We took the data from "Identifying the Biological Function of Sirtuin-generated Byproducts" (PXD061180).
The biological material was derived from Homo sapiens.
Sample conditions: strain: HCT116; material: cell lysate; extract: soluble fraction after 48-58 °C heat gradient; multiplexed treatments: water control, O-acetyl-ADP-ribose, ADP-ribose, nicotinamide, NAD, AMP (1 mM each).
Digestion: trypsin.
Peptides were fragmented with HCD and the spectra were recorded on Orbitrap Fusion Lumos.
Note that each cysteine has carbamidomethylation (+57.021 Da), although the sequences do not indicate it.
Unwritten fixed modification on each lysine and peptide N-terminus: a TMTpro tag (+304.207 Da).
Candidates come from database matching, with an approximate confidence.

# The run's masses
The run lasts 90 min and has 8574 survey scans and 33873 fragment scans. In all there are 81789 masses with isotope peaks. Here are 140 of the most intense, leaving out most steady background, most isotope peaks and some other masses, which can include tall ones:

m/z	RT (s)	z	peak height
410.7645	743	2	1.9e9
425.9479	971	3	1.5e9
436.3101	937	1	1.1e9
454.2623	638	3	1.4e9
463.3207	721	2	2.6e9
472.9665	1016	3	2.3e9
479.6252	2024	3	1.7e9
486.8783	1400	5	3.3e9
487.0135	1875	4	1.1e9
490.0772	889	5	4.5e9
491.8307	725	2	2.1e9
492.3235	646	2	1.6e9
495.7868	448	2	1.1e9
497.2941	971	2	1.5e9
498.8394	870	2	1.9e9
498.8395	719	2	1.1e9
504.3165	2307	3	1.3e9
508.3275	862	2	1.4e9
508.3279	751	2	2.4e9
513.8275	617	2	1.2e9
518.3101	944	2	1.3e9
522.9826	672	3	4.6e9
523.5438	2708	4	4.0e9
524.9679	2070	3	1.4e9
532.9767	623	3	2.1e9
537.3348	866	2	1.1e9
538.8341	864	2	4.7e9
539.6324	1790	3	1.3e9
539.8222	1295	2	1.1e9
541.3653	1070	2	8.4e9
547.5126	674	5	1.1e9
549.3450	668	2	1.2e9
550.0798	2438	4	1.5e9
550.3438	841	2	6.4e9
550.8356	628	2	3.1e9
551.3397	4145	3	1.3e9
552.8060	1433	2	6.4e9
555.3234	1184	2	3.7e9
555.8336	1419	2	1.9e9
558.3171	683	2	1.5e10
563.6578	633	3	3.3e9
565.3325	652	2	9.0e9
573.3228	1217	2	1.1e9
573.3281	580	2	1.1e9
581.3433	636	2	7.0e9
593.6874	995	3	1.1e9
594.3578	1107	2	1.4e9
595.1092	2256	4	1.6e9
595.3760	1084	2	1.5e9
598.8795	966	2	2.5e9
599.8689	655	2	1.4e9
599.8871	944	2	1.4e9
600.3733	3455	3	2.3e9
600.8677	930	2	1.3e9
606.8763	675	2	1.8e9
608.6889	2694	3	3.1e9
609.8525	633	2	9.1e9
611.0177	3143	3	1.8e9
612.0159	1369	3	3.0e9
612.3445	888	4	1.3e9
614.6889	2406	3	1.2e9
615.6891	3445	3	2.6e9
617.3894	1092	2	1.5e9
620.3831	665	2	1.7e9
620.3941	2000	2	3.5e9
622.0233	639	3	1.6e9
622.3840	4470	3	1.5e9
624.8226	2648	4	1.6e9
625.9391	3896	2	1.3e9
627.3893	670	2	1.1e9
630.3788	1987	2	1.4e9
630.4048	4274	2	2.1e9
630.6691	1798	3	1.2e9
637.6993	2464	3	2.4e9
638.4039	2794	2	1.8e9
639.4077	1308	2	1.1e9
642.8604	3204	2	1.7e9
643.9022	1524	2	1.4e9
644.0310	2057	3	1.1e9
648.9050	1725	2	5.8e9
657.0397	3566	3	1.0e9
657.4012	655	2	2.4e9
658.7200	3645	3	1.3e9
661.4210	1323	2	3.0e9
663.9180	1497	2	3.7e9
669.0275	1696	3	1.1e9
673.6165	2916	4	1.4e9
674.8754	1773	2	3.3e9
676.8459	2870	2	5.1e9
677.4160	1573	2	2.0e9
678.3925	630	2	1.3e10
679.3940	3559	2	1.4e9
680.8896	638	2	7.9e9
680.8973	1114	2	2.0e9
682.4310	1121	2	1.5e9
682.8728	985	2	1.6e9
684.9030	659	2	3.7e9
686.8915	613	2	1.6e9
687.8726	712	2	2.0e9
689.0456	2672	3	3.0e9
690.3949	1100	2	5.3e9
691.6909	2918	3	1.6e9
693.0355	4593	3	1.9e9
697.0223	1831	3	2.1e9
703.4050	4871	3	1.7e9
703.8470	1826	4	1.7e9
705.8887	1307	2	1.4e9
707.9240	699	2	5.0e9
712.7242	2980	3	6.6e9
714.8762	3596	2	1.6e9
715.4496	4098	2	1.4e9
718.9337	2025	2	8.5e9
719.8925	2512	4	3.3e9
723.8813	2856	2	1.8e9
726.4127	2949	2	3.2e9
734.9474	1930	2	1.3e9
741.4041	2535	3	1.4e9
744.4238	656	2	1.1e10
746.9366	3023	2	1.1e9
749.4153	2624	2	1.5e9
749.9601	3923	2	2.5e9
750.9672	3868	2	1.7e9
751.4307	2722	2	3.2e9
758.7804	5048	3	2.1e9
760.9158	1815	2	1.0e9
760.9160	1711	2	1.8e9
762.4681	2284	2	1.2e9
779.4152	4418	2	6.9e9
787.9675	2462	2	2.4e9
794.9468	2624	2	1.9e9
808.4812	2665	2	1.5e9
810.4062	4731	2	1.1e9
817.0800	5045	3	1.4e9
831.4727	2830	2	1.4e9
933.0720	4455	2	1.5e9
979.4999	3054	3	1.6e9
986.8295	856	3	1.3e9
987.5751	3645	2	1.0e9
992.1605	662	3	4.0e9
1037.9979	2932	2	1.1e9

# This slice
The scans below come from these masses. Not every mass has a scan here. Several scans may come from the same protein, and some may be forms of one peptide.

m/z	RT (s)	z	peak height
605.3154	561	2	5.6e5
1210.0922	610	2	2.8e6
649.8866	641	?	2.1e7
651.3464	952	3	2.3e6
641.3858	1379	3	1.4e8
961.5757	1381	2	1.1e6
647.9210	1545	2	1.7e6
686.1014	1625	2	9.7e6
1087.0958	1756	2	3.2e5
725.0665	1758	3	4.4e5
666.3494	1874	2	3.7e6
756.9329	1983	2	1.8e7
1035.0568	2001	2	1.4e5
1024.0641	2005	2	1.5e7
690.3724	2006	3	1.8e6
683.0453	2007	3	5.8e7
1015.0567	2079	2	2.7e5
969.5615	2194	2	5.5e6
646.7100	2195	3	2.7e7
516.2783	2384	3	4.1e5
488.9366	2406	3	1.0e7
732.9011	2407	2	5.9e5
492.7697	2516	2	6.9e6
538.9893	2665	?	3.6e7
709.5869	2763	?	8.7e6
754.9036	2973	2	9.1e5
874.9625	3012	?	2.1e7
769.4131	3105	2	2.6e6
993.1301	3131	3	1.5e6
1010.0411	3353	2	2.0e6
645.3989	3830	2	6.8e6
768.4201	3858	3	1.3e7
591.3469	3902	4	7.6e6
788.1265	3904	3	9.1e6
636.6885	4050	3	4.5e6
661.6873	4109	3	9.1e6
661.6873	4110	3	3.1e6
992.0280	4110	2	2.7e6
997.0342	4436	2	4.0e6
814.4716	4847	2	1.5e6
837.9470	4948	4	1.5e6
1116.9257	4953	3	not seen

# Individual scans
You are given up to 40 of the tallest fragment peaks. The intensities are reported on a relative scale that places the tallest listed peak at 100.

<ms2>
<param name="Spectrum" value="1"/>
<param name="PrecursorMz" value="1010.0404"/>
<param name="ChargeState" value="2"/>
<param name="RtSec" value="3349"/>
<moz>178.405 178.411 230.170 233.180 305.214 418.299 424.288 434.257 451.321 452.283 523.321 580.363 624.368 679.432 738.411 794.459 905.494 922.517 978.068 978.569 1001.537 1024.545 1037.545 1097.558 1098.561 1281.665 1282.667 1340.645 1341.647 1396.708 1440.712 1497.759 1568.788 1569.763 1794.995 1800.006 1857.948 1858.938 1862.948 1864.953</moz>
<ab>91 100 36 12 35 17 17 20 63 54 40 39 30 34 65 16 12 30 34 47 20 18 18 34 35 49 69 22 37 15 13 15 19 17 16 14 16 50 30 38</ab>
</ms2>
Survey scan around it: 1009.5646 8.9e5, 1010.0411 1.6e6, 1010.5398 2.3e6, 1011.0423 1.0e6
Matched peaks:
ion	m/z
y1	451.321
y2	580.363
y3	679.432
y4	794.459
y5	922.517
y6	1037.545
y8	1281.665
b1	452.283
b2	523.321
b3	624.368
b4	738.411
b7	1097.558
b9	1340.645
y5-NH3	905.494
a1	424.288
intact tag	305.214
b7 isotope	1098.561
y8 isotope	1282.667
Candidates:
1. FATNPFDQDVEK	high, 99%
From: Signal transducing adapter molecule 1 (STAM, Q92783)

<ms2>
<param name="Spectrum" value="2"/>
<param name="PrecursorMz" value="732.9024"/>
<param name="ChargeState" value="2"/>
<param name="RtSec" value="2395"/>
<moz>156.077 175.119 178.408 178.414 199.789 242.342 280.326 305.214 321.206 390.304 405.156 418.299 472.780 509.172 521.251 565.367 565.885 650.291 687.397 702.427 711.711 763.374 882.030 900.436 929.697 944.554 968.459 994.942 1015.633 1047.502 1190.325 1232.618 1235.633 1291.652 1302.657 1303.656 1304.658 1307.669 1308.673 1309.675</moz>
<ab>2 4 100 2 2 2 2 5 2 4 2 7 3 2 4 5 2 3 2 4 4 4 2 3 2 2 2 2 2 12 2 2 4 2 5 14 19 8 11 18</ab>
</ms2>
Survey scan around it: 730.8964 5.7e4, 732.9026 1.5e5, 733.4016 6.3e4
Matched peaks:
ion	m/z
y1	175.119
y4	521.251
y5	650.291
y6	763.374
y7	900.436
y8	1047.502
b1	418.299
b2	565.367
b3	702.427
b5	944.554
b5++	472.780
y3-NH3	405.156
a1	390.304
intact tag	305.214
Candidates:
1. IFHLEVCSR	high, 99%
From: Signal transducing adapter molecule 1 (STAM, Q92783) (or a close relative)

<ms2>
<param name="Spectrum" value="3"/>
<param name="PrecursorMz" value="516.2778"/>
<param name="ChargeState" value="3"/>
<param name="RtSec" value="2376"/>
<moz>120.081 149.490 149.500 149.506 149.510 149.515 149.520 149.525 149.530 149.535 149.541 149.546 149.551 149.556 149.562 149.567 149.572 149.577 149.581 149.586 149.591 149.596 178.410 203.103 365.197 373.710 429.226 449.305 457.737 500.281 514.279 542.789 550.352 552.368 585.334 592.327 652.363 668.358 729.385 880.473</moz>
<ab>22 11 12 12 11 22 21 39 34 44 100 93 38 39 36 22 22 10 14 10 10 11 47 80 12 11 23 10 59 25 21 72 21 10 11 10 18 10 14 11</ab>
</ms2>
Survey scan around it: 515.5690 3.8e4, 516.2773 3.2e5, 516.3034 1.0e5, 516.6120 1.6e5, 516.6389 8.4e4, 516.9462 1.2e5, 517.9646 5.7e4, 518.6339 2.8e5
Matched peaks:
ion	m/z
y2	203.103
b3	592.327
b4	729.385
b4++	365.197
b5++	429.226
b6++	457.737
b7++	514.279
b8++	542.789
immonium F	120.081
Candidates:
1. GETHQGIGLFPS	high, 99%
From: Signal transducing adapter molecule 1 (STAM, Q92783)

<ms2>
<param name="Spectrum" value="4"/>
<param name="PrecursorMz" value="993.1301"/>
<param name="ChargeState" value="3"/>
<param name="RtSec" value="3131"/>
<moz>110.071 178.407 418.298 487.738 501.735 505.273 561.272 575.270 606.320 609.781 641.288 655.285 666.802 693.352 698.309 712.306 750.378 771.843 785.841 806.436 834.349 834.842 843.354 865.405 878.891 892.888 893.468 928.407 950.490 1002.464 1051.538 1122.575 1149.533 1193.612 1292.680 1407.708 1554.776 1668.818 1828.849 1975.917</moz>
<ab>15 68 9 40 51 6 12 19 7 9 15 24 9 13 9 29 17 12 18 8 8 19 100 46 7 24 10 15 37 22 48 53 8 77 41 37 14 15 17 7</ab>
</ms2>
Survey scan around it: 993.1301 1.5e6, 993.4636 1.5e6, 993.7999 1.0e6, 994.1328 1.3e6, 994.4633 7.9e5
Matched peaks:
ion	m/z
y5	505.273
y6	606.320
y7	693.352
y8	806.436
y9	893.468
y10	950.490
y11	1051.538
y12	1122.575
y13	1193.612
y14	1292.680
y15	1407.708
y16	1554.776
y17	1668.818
y18	1828.849
y19	1975.917
b1	418.298
b4	750.378
b5	865.405
b6	1002.464
b6++	501.735
b7	1149.533
b7++	575.270
b8++	655.285
b9++	712.306
b10++	785.841
b11++	843.354
b12++	892.888
b13++	928.407
b11-H2O++	834.349
b11-NH3++	834.842
immonium H	110.071
Candidates:
1. LCGDDHFCNFDVAATGSLSTGTATR	high, 99%
From: Sushi domain-containing protein 2 (SUSD2, Q9UGT4)

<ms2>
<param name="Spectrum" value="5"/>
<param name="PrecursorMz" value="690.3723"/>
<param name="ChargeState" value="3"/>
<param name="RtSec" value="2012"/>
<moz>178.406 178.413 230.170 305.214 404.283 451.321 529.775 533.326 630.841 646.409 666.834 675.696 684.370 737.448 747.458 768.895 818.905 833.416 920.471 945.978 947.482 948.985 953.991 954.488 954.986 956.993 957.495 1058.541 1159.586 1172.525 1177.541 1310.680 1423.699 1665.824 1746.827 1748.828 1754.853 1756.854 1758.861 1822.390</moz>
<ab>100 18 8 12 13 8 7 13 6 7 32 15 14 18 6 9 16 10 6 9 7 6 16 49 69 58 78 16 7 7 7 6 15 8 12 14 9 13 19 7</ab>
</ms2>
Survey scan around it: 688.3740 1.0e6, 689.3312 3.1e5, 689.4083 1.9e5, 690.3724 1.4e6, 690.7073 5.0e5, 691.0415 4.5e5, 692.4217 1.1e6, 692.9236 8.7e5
Matched peaks:
ion	m/z
y1	451.321
y4	737.448
y7	1058.541
y7++	529.775
y8	1159.586
y10	1423.699
y11++	768.895
y12	1665.824
y12++	833.416
b1	404.283
b2	533.326
b3	646.409
b4	747.458
p-H2O+++	684.370
intact tag	305.214
Candidates:
1. VEITYTPSDGTQK + a sodium ion in place of a proton (+21.982 Da) (site open)	fairly high, 90%
From: Isocitrate dehydrogenase [NADP] cytoplasmic (IDH1, O75874)

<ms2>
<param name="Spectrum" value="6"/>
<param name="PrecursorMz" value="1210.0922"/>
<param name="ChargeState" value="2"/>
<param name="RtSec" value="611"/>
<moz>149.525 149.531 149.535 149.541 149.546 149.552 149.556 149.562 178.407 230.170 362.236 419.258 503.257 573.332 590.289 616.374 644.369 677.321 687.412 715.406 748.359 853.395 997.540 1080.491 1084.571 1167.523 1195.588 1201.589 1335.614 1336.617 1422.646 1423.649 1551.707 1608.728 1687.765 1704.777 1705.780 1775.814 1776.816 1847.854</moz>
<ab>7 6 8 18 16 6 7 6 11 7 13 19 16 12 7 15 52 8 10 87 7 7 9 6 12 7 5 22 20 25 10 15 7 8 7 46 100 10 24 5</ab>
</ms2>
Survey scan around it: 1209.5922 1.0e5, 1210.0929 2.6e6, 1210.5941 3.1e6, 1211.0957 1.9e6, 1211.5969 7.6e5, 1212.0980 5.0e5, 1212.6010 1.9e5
Matched peaks:
ion	m/z
y5	503.257
y6	590.289
y7	677.321
y8	748.359
y12	1080.491
y13	1167.523
y15	1335.614
y16	1422.646
y20	1704.777
y21	1775.814
b1	362.236
b2	419.258
b4	573.332
b5	644.369
b6	715.406
b10	997.540
b11	1084.571
y20-NH3	1687.765
a5	616.374
a6	687.412
p-NH3++	1201.589
y15 isotope	1336.617
y16 isotope	1423.649
Candidates:
1. GGPGAAPGGASPASSSSAASSPSSGR	high, 99%
From: Krueppel-like factor 16 (KLF16, Q9BXK1)

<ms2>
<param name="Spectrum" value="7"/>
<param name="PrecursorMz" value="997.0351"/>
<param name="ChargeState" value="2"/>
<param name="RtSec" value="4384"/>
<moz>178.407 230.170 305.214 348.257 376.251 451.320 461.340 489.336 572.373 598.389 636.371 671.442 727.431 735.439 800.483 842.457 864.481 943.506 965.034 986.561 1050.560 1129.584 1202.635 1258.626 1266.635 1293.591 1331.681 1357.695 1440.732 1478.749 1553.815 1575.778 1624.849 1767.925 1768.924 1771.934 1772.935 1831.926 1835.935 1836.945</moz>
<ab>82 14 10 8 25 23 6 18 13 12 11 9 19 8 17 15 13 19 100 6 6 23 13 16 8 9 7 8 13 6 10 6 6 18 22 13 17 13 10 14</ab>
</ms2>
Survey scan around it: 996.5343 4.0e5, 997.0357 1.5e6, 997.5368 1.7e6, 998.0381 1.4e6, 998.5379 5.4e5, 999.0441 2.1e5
Matched peaks:
ion	m/z
y1	451.320
y2	598.389
y3	727.431
y4	842.457
y5	943.506
y6	1129.584
y7	1258.626
y8	1357.695
b1	376.251
b2	489.336
b3	636.371
b4	735.439
b5	864.481
b6	1050.560
b8	1266.635
y9-CH4SO	1440.732
y10-CH4SO	1553.815
b3-CH4SO	572.373
b4-CH4SO	671.442
b5-CH4SO	800.483
b6-CH4SO	986.561
b8-CH4SO	1202.635
b9-CH4SO	1331.681
b10-CH4SO	1478.749
a1	348.257
a2	461.340
p-CH4SO++	965.034
intact tag	305.214
Candidates:
1. ALM[+15.9949]VEWTDEFK	high, 99%
From: Signal transducing adapter molecule 1 (STAM, Q92783)

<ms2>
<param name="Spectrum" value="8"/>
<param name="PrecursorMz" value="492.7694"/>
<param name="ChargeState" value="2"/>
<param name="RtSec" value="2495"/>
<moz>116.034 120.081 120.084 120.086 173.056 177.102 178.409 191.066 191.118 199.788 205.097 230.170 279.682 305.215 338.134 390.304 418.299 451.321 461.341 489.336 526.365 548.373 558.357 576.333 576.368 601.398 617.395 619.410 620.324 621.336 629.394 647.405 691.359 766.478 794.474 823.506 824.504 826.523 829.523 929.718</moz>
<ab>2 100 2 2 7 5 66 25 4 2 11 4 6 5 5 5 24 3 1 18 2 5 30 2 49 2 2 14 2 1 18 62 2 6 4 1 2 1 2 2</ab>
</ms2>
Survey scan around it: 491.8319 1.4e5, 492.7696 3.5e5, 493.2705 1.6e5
Matched peaks:
ion	m/z
y2	191.066
y3	338.134
b1	418.299
b2	489.336
b3	576.368
b4	647.405
b5	794.474
y1-H2O	116.034
y2-H2O	173.056
b3-H2O	558.357
b4-H2O	629.394
a1	390.304
a2	461.341
a3	548.373
a4	619.410
a5	766.478
internal FG-CO	177.102
internal FG	205.097
immonium F	120.081
intact tag	305.215
Candidates:
1. LASAFGD	fairly high, 95%
From: Sushi domain-containing protein 2 (SUSD2, Q9UGT4)

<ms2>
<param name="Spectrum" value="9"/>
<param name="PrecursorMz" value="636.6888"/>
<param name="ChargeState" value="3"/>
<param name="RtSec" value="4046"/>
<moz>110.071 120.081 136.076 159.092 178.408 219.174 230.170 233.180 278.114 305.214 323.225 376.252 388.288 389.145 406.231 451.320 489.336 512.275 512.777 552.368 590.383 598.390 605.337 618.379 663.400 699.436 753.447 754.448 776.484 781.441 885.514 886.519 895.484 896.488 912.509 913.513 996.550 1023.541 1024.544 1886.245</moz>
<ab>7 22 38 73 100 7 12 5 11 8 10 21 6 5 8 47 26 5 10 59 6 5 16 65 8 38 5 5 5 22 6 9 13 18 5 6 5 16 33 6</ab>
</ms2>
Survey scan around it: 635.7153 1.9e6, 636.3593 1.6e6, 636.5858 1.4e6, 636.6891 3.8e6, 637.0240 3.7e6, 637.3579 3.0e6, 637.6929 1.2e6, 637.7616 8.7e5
Matched peaks:
ion	m/z
y1	451.320
y2	552.368
y3	699.436
y4	885.514
b1	376.252
b2	489.336
b3	618.379
b4	781.441
b5	895.484
b6	1023.541
y5-NH3	996.550
a3	590.383
a4	753.447
internal YN	278.114
immonium F	120.081
immonium Y	136.076
immonium W	159.092
intact tag	305.214
Candidates:
1. ALEYNQWFTK	high, 99%
From: F-actin-uncapping protein LRRC16A (CARMIL1, Q5VZK9)

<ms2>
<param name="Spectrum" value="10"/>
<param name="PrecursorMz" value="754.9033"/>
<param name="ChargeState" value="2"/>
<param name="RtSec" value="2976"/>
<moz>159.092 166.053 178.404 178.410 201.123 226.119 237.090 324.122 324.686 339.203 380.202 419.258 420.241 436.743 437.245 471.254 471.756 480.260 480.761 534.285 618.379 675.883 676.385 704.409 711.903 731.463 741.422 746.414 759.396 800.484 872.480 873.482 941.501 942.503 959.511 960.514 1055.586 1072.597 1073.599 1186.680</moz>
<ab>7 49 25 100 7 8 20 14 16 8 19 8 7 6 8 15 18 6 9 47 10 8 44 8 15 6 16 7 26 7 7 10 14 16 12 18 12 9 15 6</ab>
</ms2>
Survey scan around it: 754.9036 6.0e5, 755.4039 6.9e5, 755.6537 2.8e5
Matched peaks:
ion	m/z
y1	166.053
y2	237.090
y3	324.122
b1	419.258
b2	534.285
b4	759.396
b5	872.480
b6	959.511
b7	1072.597
b6-H2O	941.501
internal PQL	339.203
b6-H2O isotope	942.503
Candidates:
1. NDPQLSLISAM[+15.9949]	high, 99%
From: Signal transducing adapter molecule 1 (STAM, Q92783)

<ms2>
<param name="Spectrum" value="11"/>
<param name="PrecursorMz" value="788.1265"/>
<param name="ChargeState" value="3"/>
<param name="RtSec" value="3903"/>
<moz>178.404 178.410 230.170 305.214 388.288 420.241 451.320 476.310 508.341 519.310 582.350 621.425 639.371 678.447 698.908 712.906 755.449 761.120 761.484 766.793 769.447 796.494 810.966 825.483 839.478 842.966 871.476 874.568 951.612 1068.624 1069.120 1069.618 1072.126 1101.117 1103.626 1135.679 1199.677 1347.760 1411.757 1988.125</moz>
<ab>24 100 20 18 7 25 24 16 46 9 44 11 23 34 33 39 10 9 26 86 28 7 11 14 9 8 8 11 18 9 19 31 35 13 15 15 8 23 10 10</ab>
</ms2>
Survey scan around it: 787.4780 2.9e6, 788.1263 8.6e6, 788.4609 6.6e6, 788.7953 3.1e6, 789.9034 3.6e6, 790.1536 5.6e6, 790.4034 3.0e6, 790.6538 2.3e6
Matched peaks:
ion	m/z
y1	451.320
y2	508.341
y3	621.425
y4	678.447
y5	825.483
y8	1199.677
y10	1411.757
b1	420.241
b2	519.310
b3	951.612
b3++	476.310
b5++	582.350
b6++	639.371
b7++	712.906
b8++	769.447
b9++	842.966
b10++	871.476
y5-CH4SO	761.484
y6-CH4SO	874.568
y8-CH4SO	1135.679
y10-CH4SO	1347.760
p-CH4SO+++	766.793
intact tag	305.214
Candidates:
1. DVKPDNFLM[+15.9949]GLGK	high, 99%
From: Casein kinase I isoform delta (CSNK1D, P48730) (or a close relative)

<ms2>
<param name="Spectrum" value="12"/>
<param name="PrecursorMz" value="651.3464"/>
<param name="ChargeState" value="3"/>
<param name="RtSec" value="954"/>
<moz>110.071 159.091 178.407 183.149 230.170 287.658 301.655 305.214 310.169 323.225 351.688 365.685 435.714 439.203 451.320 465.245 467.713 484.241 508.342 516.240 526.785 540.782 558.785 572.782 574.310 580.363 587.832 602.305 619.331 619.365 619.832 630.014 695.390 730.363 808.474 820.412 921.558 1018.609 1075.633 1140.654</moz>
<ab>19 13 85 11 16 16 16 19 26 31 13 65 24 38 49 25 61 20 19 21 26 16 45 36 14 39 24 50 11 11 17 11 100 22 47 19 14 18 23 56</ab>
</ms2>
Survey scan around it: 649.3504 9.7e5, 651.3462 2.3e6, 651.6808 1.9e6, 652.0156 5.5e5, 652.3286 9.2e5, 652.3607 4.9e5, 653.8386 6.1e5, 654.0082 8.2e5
Matched peaks:
ion	m/z
y1	451.320
y2	580.363
y3	695.390
y4	808.474
y5	921.558
y6	1018.609
y7	1075.633
b1	465.245
b2	602.305
b2++	301.655
b3	730.363
b3++	365.685
b4++	439.203
b5++	467.713
b6++	516.240
b7++	572.782
a2	574.310
p-CH4SO+++	630.014
immonium H	110.071
intact tag	305.214
Candidates:
1. CHQM[+15.9949]GPLIDEK	high, 99%
From: Signal transducing adapter molecule 1 (STAM, Q92783)

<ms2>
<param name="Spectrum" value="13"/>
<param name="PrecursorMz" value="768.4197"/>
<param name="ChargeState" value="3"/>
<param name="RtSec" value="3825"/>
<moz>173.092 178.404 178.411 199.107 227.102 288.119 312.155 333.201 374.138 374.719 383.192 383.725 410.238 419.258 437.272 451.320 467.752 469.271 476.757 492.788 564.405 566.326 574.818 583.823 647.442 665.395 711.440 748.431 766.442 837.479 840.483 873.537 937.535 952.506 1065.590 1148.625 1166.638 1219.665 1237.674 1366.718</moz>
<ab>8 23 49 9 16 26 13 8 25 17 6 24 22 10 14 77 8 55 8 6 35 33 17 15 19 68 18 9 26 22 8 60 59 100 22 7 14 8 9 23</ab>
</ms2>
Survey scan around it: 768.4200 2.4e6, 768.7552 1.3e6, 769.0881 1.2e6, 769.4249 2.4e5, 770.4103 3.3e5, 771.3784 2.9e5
Matched peaks:
ion	m/z
y1	451.320
y2	564.405
y3	711.440
y4	840.483
y5	937.535
y5++	469.271
b1	419.258
b2	566.326
b3	665.395
b4	766.442
b5	837.479
b6	952.506
b7	1065.590
b8	1166.638
b9	1237.674
b10	1366.718
y3-CH4SO	647.442
y5-CH4SO	873.537
y5-CH4SO++	437.272
b4-H2O	748.431
b8-H2O	1148.625
b9-H2O	1219.665
internal TA	173.092
internal EP-CO	199.107
internal EP	227.102
internal TAD	288.119
internal PEM[+15.9949]	374.138
Candidates:
1. NFVTADLTAEPEM[+15.9949]IK	high, 99%
From: Signal transducing adapter molecule 1 (STAM, Q92783)

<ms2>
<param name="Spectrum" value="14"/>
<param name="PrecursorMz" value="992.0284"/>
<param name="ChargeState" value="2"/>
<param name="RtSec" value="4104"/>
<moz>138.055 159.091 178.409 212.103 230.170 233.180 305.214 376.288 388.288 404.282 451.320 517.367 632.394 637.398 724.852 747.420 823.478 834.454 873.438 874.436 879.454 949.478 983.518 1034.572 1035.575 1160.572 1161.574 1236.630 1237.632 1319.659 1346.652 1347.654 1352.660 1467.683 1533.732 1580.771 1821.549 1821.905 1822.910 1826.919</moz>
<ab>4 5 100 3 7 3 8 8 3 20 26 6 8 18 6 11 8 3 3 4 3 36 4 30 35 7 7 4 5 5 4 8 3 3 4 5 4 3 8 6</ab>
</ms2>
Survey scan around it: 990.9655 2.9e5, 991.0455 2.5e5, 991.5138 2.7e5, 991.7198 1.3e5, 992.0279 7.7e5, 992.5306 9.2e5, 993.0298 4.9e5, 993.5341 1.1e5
Matched peaks:
ion	m/z
y1	451.320
y2	637.398
y3	823.478
y5	1034.572
y7	1236.630
b1	404.282
b2	517.367
b3	632.394
b4	747.420
b5	834.454
b6	949.478
b8	1160.572
b9	1346.652
a1	376.288
p-NH3++	983.518
internal PN	212.103
immonium W	159.091
intact tag	305.214
y5 isotope	1035.575
b8 isotope	1161.574
y7 isotope	1237.632
Candidates:
1. VLDDSDPNWWK	high, 99%
From: Signal transducing adapter molecule 1 (STAM, Q92783)

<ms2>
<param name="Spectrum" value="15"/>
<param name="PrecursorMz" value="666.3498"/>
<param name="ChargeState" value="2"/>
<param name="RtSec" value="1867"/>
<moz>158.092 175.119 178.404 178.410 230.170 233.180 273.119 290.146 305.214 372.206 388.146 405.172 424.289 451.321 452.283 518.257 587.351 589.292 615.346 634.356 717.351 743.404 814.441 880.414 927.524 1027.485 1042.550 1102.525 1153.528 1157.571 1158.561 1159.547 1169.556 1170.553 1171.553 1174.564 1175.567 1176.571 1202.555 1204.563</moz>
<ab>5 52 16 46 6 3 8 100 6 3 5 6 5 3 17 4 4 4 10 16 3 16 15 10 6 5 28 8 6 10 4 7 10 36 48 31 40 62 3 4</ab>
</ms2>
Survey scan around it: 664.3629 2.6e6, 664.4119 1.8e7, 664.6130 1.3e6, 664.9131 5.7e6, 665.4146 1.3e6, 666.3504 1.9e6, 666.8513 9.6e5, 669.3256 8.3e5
Matched peaks:
ion	m/z
y1	175.119
y2	290.146
y3	405.172
y4	518.257
y5	589.292
y6	717.351
y7	880.414
b1	452.283
b2	615.346
b3	743.404
b4	814.441
b5	927.524
b6	1042.550
b7	1157.571
y1-NH3	158.092
y2-NH3	273.119
y3-NH3	388.146
a1	424.289
a2	587.351
intact tag	305.214
Candidates:
1. FYQALDDR	high, 99%
From: 1-acyl-sn-glycerol-3-phosphate acyltransferase epsilon (AGPAT5, Q9NUQ2)

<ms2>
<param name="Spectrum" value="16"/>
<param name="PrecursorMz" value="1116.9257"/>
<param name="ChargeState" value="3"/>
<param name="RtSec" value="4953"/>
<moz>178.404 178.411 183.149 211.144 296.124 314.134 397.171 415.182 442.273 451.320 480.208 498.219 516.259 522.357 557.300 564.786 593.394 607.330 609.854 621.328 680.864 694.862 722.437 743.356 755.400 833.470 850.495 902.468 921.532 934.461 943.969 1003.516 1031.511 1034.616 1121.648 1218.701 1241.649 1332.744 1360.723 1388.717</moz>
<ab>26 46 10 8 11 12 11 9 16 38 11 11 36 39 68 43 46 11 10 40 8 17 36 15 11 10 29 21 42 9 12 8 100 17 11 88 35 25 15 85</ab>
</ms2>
Matched peaks:
ion	m/z
y1	451.320
y2	522.357
y3	593.394
y4	722.437
y5	850.495
y6	921.532
y7	1034.616
y8	1121.648
y9	1218.701
y9++	609.854
y10	1332.744
b1	442.273
b2	557.300
b4	755.400
b5	902.468
b6	1031.511
b6++	516.259
b7++	564.786
b8	1241.649
b8++	621.328
b9	1388.717
b9++	694.862
y5-NH3	833.470
a6	1003.516
a9	1360.723
internal PL-CO	183.149
internal PL	211.144
internal DPT-H2O	296.124
internal DPT	314.134
internal PSET	415.182
Candidates:
1. HDPTFEPLFPSETTLNPSLAQEAAK	high, 99%
From: Sushi domain-containing protein 2 (SUSD2, Q9UGT4)

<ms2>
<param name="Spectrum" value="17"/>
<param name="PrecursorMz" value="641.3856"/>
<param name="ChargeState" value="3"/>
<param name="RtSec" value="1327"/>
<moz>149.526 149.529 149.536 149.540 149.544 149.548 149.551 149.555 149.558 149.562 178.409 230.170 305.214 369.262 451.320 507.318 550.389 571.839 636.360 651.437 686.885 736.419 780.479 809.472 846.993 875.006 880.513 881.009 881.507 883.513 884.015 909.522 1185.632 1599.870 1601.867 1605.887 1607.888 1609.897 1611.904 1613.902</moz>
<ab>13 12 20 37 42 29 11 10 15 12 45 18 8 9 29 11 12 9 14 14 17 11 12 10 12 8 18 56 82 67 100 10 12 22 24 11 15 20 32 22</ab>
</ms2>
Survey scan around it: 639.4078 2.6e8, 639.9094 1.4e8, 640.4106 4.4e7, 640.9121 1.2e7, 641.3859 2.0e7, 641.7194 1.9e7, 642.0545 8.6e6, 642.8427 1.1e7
Matched peaks:
ion	m/z
y1	451.320
y2	550.389
y3	651.437
y4	780.479
y5	909.522
y7	1185.632
b1++	369.262
b3++	507.318
b4++	571.839
b5++	636.360
b6++	686.885
b7++	736.419
intact tag	305.214
Candidates:
1. KFEEETVK	high, 99%
From: Eukaryotic translation initiation factor 5B (EIF5B, O60841)

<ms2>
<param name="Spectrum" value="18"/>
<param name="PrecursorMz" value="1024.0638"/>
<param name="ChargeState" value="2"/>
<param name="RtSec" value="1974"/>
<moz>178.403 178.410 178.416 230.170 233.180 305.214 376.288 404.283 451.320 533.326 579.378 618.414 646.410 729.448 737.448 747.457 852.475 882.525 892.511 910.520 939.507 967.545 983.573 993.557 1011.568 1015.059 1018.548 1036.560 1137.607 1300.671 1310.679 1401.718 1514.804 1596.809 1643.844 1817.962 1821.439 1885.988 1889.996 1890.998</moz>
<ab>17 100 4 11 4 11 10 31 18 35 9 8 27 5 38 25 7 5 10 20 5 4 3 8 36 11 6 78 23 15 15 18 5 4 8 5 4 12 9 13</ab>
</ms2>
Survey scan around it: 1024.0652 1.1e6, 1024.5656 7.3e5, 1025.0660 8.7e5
Against scan 5, this peptide measures about 21.98 Da lighter. The peaks in common include scan 5's b1, b2, b3, b4, y1 and y4. Moved by the same mass: scan 5's y7 to 1036.560, y8 to 1137.607, y10 to 1401.718, y12 to 1643.844.
Matched peaks:
ion	m/z
y1	451.320
y2	579.378
y4	737.448
y5	852.475
y6	939.507
y7	1036.560
y8	1137.607
y9	1300.671
y10	1401.718
y11	1514.804
y12	1643.844
b1	404.283
b2	533.326
b3	646.410
b4	747.457
b5	910.520
b6	1011.568
b9	1310.679
b12	1596.809
y7-H2O	1018.548
b4-H2O	729.448
b5-H2O	892.511
b6-H2O	993.557
a1	376.288
a3	618.414
a5	882.525
a6	983.573
p-H2O++	1015.059
intact tag	305.214
Candidates:
1. VEITYTPSDGTQK	high, 99%
From: Isocitrate dehydrogenase [NADP] cytoplasmic (IDH1, O75874)

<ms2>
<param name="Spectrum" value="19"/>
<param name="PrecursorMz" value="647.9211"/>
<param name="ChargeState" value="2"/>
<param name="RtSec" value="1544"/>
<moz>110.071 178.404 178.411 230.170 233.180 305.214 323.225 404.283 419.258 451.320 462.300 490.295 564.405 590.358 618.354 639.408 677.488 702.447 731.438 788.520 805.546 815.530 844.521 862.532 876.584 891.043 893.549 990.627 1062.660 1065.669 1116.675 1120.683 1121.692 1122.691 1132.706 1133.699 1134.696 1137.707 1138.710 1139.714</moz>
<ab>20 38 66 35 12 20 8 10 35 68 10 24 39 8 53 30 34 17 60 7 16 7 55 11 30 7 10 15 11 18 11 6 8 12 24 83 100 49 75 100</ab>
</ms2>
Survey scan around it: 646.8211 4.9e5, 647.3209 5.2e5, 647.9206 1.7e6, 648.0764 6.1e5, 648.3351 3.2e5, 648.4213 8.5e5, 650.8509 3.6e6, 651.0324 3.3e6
Matched peaks:
ion	m/z
y1	451.320
y2	564.405
y3	677.488
y4	805.546
y5	876.584
b2	419.258
b3	490.295
b4	618.354
b5	731.438
b6	844.521
y4-NH3	788.520
a3	462.300
a4	590.358
p-NH3++	639.408
intact tag	305.214
Candidates:
1. GGAQLLK	high, 99%
From: Ribosomal RNA processing protein 1 homolog B (RRP1B, Q14684)

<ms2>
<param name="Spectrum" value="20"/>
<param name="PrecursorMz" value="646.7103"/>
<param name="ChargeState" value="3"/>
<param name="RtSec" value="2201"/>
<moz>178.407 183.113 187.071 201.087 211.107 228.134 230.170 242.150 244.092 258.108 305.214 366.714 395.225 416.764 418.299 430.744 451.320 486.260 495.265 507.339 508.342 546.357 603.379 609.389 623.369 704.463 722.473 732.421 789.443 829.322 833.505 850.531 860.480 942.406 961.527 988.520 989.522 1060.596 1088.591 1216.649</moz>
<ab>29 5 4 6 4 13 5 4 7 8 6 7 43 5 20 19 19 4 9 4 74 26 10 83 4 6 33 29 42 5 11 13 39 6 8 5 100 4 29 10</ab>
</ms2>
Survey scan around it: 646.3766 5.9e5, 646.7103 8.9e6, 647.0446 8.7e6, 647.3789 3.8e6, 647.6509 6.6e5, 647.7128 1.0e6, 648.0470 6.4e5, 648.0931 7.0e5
Matched peaks:
ion	m/z
y1	451.320
y2	508.342
y3	609.389
y4	722.473
y5	850.531
b1	418.299
b2	546.357
b3	603.379
b4	732.421
b5	789.443
b6	860.480
b7	989.522
b8	1088.591
b9	1216.649
y4-H2O	704.463
y5-NH3	833.505
y5-H2O++	416.764
a7	961.527
a8	1060.596
internal GE	187.071
internal AE	201.087
internal VQ	228.134
internal QL	242.150
internal GEG	244.092
internal EGA	258.108
intact tag	305.214
Candidates:
1. LQGEGAEVQLTGK	high, 99%
From: Serine dehydratase-like (SDSL, Q96GA7)

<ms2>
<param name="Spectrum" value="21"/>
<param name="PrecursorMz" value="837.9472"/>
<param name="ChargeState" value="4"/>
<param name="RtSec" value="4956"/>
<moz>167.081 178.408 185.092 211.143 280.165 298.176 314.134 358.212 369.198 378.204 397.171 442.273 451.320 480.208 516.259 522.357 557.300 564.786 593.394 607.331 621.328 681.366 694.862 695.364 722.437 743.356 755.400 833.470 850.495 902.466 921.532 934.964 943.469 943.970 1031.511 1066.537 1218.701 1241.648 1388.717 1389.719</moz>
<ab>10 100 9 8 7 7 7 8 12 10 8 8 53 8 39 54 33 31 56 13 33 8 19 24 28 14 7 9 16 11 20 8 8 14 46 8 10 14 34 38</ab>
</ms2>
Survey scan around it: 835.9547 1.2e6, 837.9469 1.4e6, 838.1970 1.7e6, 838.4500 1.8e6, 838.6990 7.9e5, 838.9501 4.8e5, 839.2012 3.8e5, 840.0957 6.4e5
The same neutral mass as scan 16, at another charge and at about the same time. Shared peaks include scan 16's b9++, y1, y2, y3, y4, y5, y6 and y9.
Matched peaks:
ion	m/z
y1	451.320
y2	522.357
y3	593.394
y4	722.437
y5	850.495
y6	921.532
y9	1218.701
b1	442.273
b2	557.300
b4	755.400
b4++	378.204
b5	902.466
b6	1031.511
b6++	516.259
b7++	564.786
b8	1241.648
b8++	621.328
b9	1388.717
b9++	694.862
y5-NH3	833.470
b4-H2O++	369.198
b14-H2O++	943.469
internal PS-H2O	167.081
internal PS	185.092
internal PL	211.143
internal PSL-H2O	280.165
internal PSL	298.176
internal DPT	314.134
internal PLF	358.212
b9++ isotope	695.364
b14-H2O++ isotope	943.970
b9 isotope	1389.719
Candidates:
1. HDPTFEPLFPSETTLNPSLAQEAAK	high, 99%
From: Sushi domain-containing protein 2 (SUSD2, Q9UGT4)

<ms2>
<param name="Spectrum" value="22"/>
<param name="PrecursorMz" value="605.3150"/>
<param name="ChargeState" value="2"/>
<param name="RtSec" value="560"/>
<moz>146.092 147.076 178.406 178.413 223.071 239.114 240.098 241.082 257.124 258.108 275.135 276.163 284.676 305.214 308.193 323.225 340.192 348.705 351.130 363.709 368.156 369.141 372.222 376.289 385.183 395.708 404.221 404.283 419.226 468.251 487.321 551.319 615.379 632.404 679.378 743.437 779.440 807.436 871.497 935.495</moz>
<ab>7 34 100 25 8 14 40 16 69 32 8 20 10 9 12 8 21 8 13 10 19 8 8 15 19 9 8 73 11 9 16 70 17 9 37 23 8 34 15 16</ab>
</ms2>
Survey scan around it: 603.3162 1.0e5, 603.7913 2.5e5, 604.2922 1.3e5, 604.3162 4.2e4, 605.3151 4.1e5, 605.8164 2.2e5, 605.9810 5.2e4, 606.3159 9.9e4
Matched peaks:
ion	m/z
y1	147.076
y2	275.135
b1	404.283
b2	551.319
b3	679.378
b4	807.436
b5	935.495
y2-H2O	257.124
y2-NH3	258.108
y3-H2O	385.183
b2-CH4SO	487.321
b3-CH4SO	615.379
b4-CH4SO	743.437
b5-CH4SO	871.497
a1	376.289
a4	779.440
intact tag	305.214
Candidates:
1. VM[+15.9949]QQQQQ	high, 99%
From: Splicing factor 3A subunit 1 (SF3A1, Q15459)

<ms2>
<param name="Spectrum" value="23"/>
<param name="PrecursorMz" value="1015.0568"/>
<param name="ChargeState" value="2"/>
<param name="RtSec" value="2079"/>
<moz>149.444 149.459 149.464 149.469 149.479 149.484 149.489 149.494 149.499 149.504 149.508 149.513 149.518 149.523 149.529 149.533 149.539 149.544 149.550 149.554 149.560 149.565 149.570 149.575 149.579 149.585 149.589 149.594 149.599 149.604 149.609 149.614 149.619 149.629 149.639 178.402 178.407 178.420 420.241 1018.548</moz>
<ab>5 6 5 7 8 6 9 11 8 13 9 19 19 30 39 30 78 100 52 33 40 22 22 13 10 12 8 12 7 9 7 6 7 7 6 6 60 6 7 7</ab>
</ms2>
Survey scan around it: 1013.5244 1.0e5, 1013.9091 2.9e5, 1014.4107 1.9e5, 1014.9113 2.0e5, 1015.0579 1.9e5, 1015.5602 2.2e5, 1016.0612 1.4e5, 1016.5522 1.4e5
Matched peaks:
ion	m/z
y7	1018.548
Candidates:
1. VEITYTPSD[-18.0106]GTQK	very low, 10%
2. VEITYTPSDGT[-18.0106]QK	very low, 10%
3. VEITYTPS[-18.0106]DGTQK	very low, 5%
Same sequence; the site is what is uncertain.
From: Isocitrate dehydrogenase [NADP] cytoplasmic (IDH1, O75874), if the peptide is right

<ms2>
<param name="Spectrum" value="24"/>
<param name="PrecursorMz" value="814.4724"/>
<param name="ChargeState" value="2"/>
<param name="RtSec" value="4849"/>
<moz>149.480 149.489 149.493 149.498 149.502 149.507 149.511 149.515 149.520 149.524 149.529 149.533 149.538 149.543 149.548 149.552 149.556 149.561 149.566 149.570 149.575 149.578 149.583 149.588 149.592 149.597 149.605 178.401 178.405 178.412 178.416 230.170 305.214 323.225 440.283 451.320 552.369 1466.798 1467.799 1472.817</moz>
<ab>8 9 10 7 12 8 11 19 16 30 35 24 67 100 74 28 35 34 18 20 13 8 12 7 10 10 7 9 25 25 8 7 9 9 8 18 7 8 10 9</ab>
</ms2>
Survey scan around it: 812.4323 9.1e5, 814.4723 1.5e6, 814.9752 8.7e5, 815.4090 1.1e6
Matched peaks:
ion	m/z
y1	451.320
y2	552.369
intact tag	305.214
Candidates:
1. SLFNYFTK	very low, 25%
2. YGAGIYFTK	very low, 10%
Different peptides fit this precursor.
From: Splicing factor 3A subunit 1 (SF3A1, Q15459), if the peptide is right

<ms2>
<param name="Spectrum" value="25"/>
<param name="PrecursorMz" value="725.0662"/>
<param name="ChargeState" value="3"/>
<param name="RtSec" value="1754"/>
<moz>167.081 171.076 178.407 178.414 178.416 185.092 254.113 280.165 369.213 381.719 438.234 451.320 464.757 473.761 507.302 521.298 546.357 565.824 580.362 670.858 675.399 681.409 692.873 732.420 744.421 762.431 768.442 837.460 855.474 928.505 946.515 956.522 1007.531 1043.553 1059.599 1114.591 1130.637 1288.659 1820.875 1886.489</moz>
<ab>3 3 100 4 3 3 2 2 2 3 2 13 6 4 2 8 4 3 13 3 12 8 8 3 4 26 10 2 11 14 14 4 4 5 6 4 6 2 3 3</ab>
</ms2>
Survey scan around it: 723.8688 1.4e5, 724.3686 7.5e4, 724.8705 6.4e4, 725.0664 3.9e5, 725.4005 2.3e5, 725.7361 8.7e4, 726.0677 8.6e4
Matched peaks:
ion	m/z
y1	451.320
y2	580.362
y3	681.409
y4	768.442
y5	855.474
y6	956.522
y7	1043.553
y8	1114.591
b3	546.357
b4	675.399
b5	762.431
b7	946.515
b8	1059.599
b9	1130.637
y5-H2O	837.460
b5-H2O	744.421
b7-H2O	928.505
internal SP-H2O	167.081
internal SP	185.092
internal PSIA	369.213
Candidates:
1. LGAESPSIASTSSTEK	high, 99%
From: Plakophilin-4 (PKP4, Q99569)

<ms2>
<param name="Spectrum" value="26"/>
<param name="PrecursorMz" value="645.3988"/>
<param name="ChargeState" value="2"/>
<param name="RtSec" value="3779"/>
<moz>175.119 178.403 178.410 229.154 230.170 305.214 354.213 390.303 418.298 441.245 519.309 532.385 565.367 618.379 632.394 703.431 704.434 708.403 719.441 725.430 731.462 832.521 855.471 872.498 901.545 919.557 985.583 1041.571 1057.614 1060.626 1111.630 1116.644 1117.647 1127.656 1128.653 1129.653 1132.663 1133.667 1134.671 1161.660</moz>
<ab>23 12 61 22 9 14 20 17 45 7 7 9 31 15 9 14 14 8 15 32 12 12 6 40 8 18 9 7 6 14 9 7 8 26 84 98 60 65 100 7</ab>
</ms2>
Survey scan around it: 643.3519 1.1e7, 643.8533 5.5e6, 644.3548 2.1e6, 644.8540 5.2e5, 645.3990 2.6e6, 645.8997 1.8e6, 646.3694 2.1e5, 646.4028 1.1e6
Matched peaks:
ion	m/z
y1	175.119
y7	725.430
y8	872.498
b1	418.298
b2	565.367
b4	719.441
b5	832.521
b6	919.557
y3-NH3	354.213
y4-NH3	441.245
y7-NH3	708.403
y8-NH3	855.471
b6-H2O	901.545
a1	390.303
intact tag	305.214
Candidates:
1. IFPGLSPVR	high, 99%
From: F-actin-uncapping protein LRRC16A (CARMIL1, Q5VZK9)

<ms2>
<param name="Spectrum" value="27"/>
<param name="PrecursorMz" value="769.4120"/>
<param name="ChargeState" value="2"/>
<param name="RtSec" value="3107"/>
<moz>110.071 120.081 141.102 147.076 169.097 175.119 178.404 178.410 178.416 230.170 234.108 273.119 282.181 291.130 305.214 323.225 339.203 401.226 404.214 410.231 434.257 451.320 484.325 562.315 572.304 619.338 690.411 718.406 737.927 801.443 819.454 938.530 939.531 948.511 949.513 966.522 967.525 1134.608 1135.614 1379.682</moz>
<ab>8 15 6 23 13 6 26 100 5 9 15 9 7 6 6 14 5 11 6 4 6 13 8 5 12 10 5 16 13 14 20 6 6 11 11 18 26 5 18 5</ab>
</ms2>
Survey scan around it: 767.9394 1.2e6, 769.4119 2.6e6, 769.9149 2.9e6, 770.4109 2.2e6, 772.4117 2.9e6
Matched peaks:
ion	m/z
y1	147.076
y2	234.108
y3	291.130
y4	404.214
y6	572.304
b1	434.257
b2	562.315
b3	619.338
b4	718.406
b5	819.454
b6	966.522
b8	1134.608
y3-H2O	273.119
b5-H2O	801.443
b6-H2O	948.511
a4	690.411
a6	938.530
internal PAI	282.181
internal PAIG	339.203
immonium F	120.081
intact tag	305.214
a6 isotope	939.531
b6-H2O isotope	949.513
Candidates:
1. EQGVTFPAIGSQ	high, 99%
From: Signal transducing adapter molecule 1 (STAM, Q92783)

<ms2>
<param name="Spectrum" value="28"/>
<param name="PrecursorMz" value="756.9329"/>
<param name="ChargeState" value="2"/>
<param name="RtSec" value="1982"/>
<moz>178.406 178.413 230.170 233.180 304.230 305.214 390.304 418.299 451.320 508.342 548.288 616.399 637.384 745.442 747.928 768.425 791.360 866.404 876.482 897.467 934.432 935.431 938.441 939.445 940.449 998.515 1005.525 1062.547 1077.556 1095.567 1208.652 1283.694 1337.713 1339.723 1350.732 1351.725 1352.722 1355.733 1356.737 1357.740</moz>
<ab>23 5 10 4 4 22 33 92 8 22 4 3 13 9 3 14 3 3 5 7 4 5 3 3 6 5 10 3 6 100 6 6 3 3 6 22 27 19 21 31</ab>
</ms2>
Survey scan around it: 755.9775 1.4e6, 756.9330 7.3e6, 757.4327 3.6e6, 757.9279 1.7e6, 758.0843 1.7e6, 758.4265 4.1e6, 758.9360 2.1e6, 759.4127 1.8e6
Matched peaks:
ion	m/z
y1	451.320
y2	508.342
y3	637.384
y4	768.425
y5	897.467
y6	998.515
y7	1095.567
y7++	548.288
b1	418.299
b3	616.399
b4	745.442
b5	876.482
b6	1005.525
b7	1062.547
y7-H2O	1077.556
a1	390.304
p-H2O++	747.928
intact tag	305.214
Candidates:
1. LPTEMEGK	high, 99%
From: Probable tRNA(His) guanylyltransferase (THG1L, Q9NWX6)

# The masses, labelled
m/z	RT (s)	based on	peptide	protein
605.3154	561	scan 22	VM[+15.9949]QQQQQ	SF3A1
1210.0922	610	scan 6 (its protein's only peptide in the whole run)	GGPGAAPGGASPASSSSAASSPSSGR	KLF16 (rests on one peptide)
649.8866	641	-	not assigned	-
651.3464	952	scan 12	CHQM[+15.9949]GPLIDEK	STAM
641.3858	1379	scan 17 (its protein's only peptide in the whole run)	KFEEETVK	EIF5B (rests on one peptide)
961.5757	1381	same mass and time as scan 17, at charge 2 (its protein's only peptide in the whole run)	KFEEETVK	EIF5B (rests on one peptide)
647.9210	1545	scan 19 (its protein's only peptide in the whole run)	GGAQLLK	RRP1B (rests on one peptide)
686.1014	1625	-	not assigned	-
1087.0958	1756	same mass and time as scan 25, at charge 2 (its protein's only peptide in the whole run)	LGAESPSIASTSSTEK	PKP4 (rests on one peptide)
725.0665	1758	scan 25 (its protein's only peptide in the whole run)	LGAESPSIASTSSTEK	PKP4 (rests on one peptide)
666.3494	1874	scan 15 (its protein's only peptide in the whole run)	FYQALDDR	AGPAT5 (rests on one peptide)
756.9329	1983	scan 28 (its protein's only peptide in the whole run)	LPTEMEGK	THG1L (rests on one peptide)
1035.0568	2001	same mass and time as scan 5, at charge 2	VEITYTPSDGTQK with a sodium ion in place of a proton (+21.982 Da) (unlocalised)	IDH1
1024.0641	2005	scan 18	VEITYTPSDGTQK	IDH1
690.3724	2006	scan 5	VEITYTPSDGTQK, carrying a sodium ion in place of a proton (+21.982 Da) at an undetermined site	IDH1
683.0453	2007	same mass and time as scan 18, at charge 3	VEITYTPSDGTQK	IDH1
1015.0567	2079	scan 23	VEITYTPSD[-18.0106]GTQK (only a guess)	IDH1, if the peptide is right
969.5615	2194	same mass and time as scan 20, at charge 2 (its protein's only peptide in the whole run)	LQGEGAEVQLTGK	SDSL (rests on one peptide)
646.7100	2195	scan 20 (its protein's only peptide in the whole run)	LQGEGAEVQLTGK	SDSL (rests on one peptide)
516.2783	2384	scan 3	GETHQGIGLFPS	STAM
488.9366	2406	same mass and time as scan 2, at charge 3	IFHLEVCSR	STAM (or a close relative)
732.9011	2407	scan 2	IFHLEVCSR	STAM (or a close relative)
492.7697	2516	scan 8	LASAFGD	SUSD2
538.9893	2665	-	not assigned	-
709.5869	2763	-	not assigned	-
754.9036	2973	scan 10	NDPQLSLISAM[+15.9949]	STAM
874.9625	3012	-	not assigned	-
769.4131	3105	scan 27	EQGVTFPAIGSQ	STAM
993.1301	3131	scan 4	LCGDDHFCNFDVAATGSLSTGTATR	SUSD2
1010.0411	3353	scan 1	FATNPFDQDVEK	STAM
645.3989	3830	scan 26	IFPGLSPVR	CARMIL1
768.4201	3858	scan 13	NFVTADLTAEPEM[+15.9949]IK	STAM
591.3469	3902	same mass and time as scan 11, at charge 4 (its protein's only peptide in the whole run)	DVKPDNFLM[+15.9949]GLGK	CSNK1D (or a close relative) (rests on one peptide)
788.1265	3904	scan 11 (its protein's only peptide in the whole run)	DVKPDNFLM[+15.9949]GLGK	CSNK1D (or a close relative) (rests on one peptide)
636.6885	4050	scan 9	ALEYNQWFTK	CARMIL1
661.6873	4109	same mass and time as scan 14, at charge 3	VLDDSDPNWWK	STAM
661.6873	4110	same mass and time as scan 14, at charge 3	VLDDSDPNWWK	STAM
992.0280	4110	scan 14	VLDDSDPNWWK	STAM
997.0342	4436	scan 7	ALM[+15.9949]VEWTDEFK	STAM
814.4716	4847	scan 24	SLFNYFTK (only a guess)	SF3A1, if the peptide is right
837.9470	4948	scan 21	HDPTFEPLFPSETTLNPSLAQEAAK	SUSD2
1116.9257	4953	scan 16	HDPTFEPLFPSETTLNPSLAQEAAK	SUSD2

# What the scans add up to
- Scans 1, 2, 3, 7, 10, 12, 13, 14 and 27: 9 peptides of Signal transducing adapter molecule 1 (STAM, Q92783). These scans cover residues 4-15, 79-87, 110-131, 137-148, 239-276 and 336-346 of its 540 residues. 1 of the peptides could also come from a close relative.
- Scans 4, 8, 16 and 21: 3 peptides of Sushi domain-containing protein 2 (SUSD2, Q9UGT4). These scans cover residues 446-452 and 657-706 of its 822 residues.
- Scans 9 and 26: 2 peptides of F-actin-uncapping protein LRRC16A (CARMIL1, Q5VZK9). These scans cover residues 117-125 and 213-222 of its 1371 residues.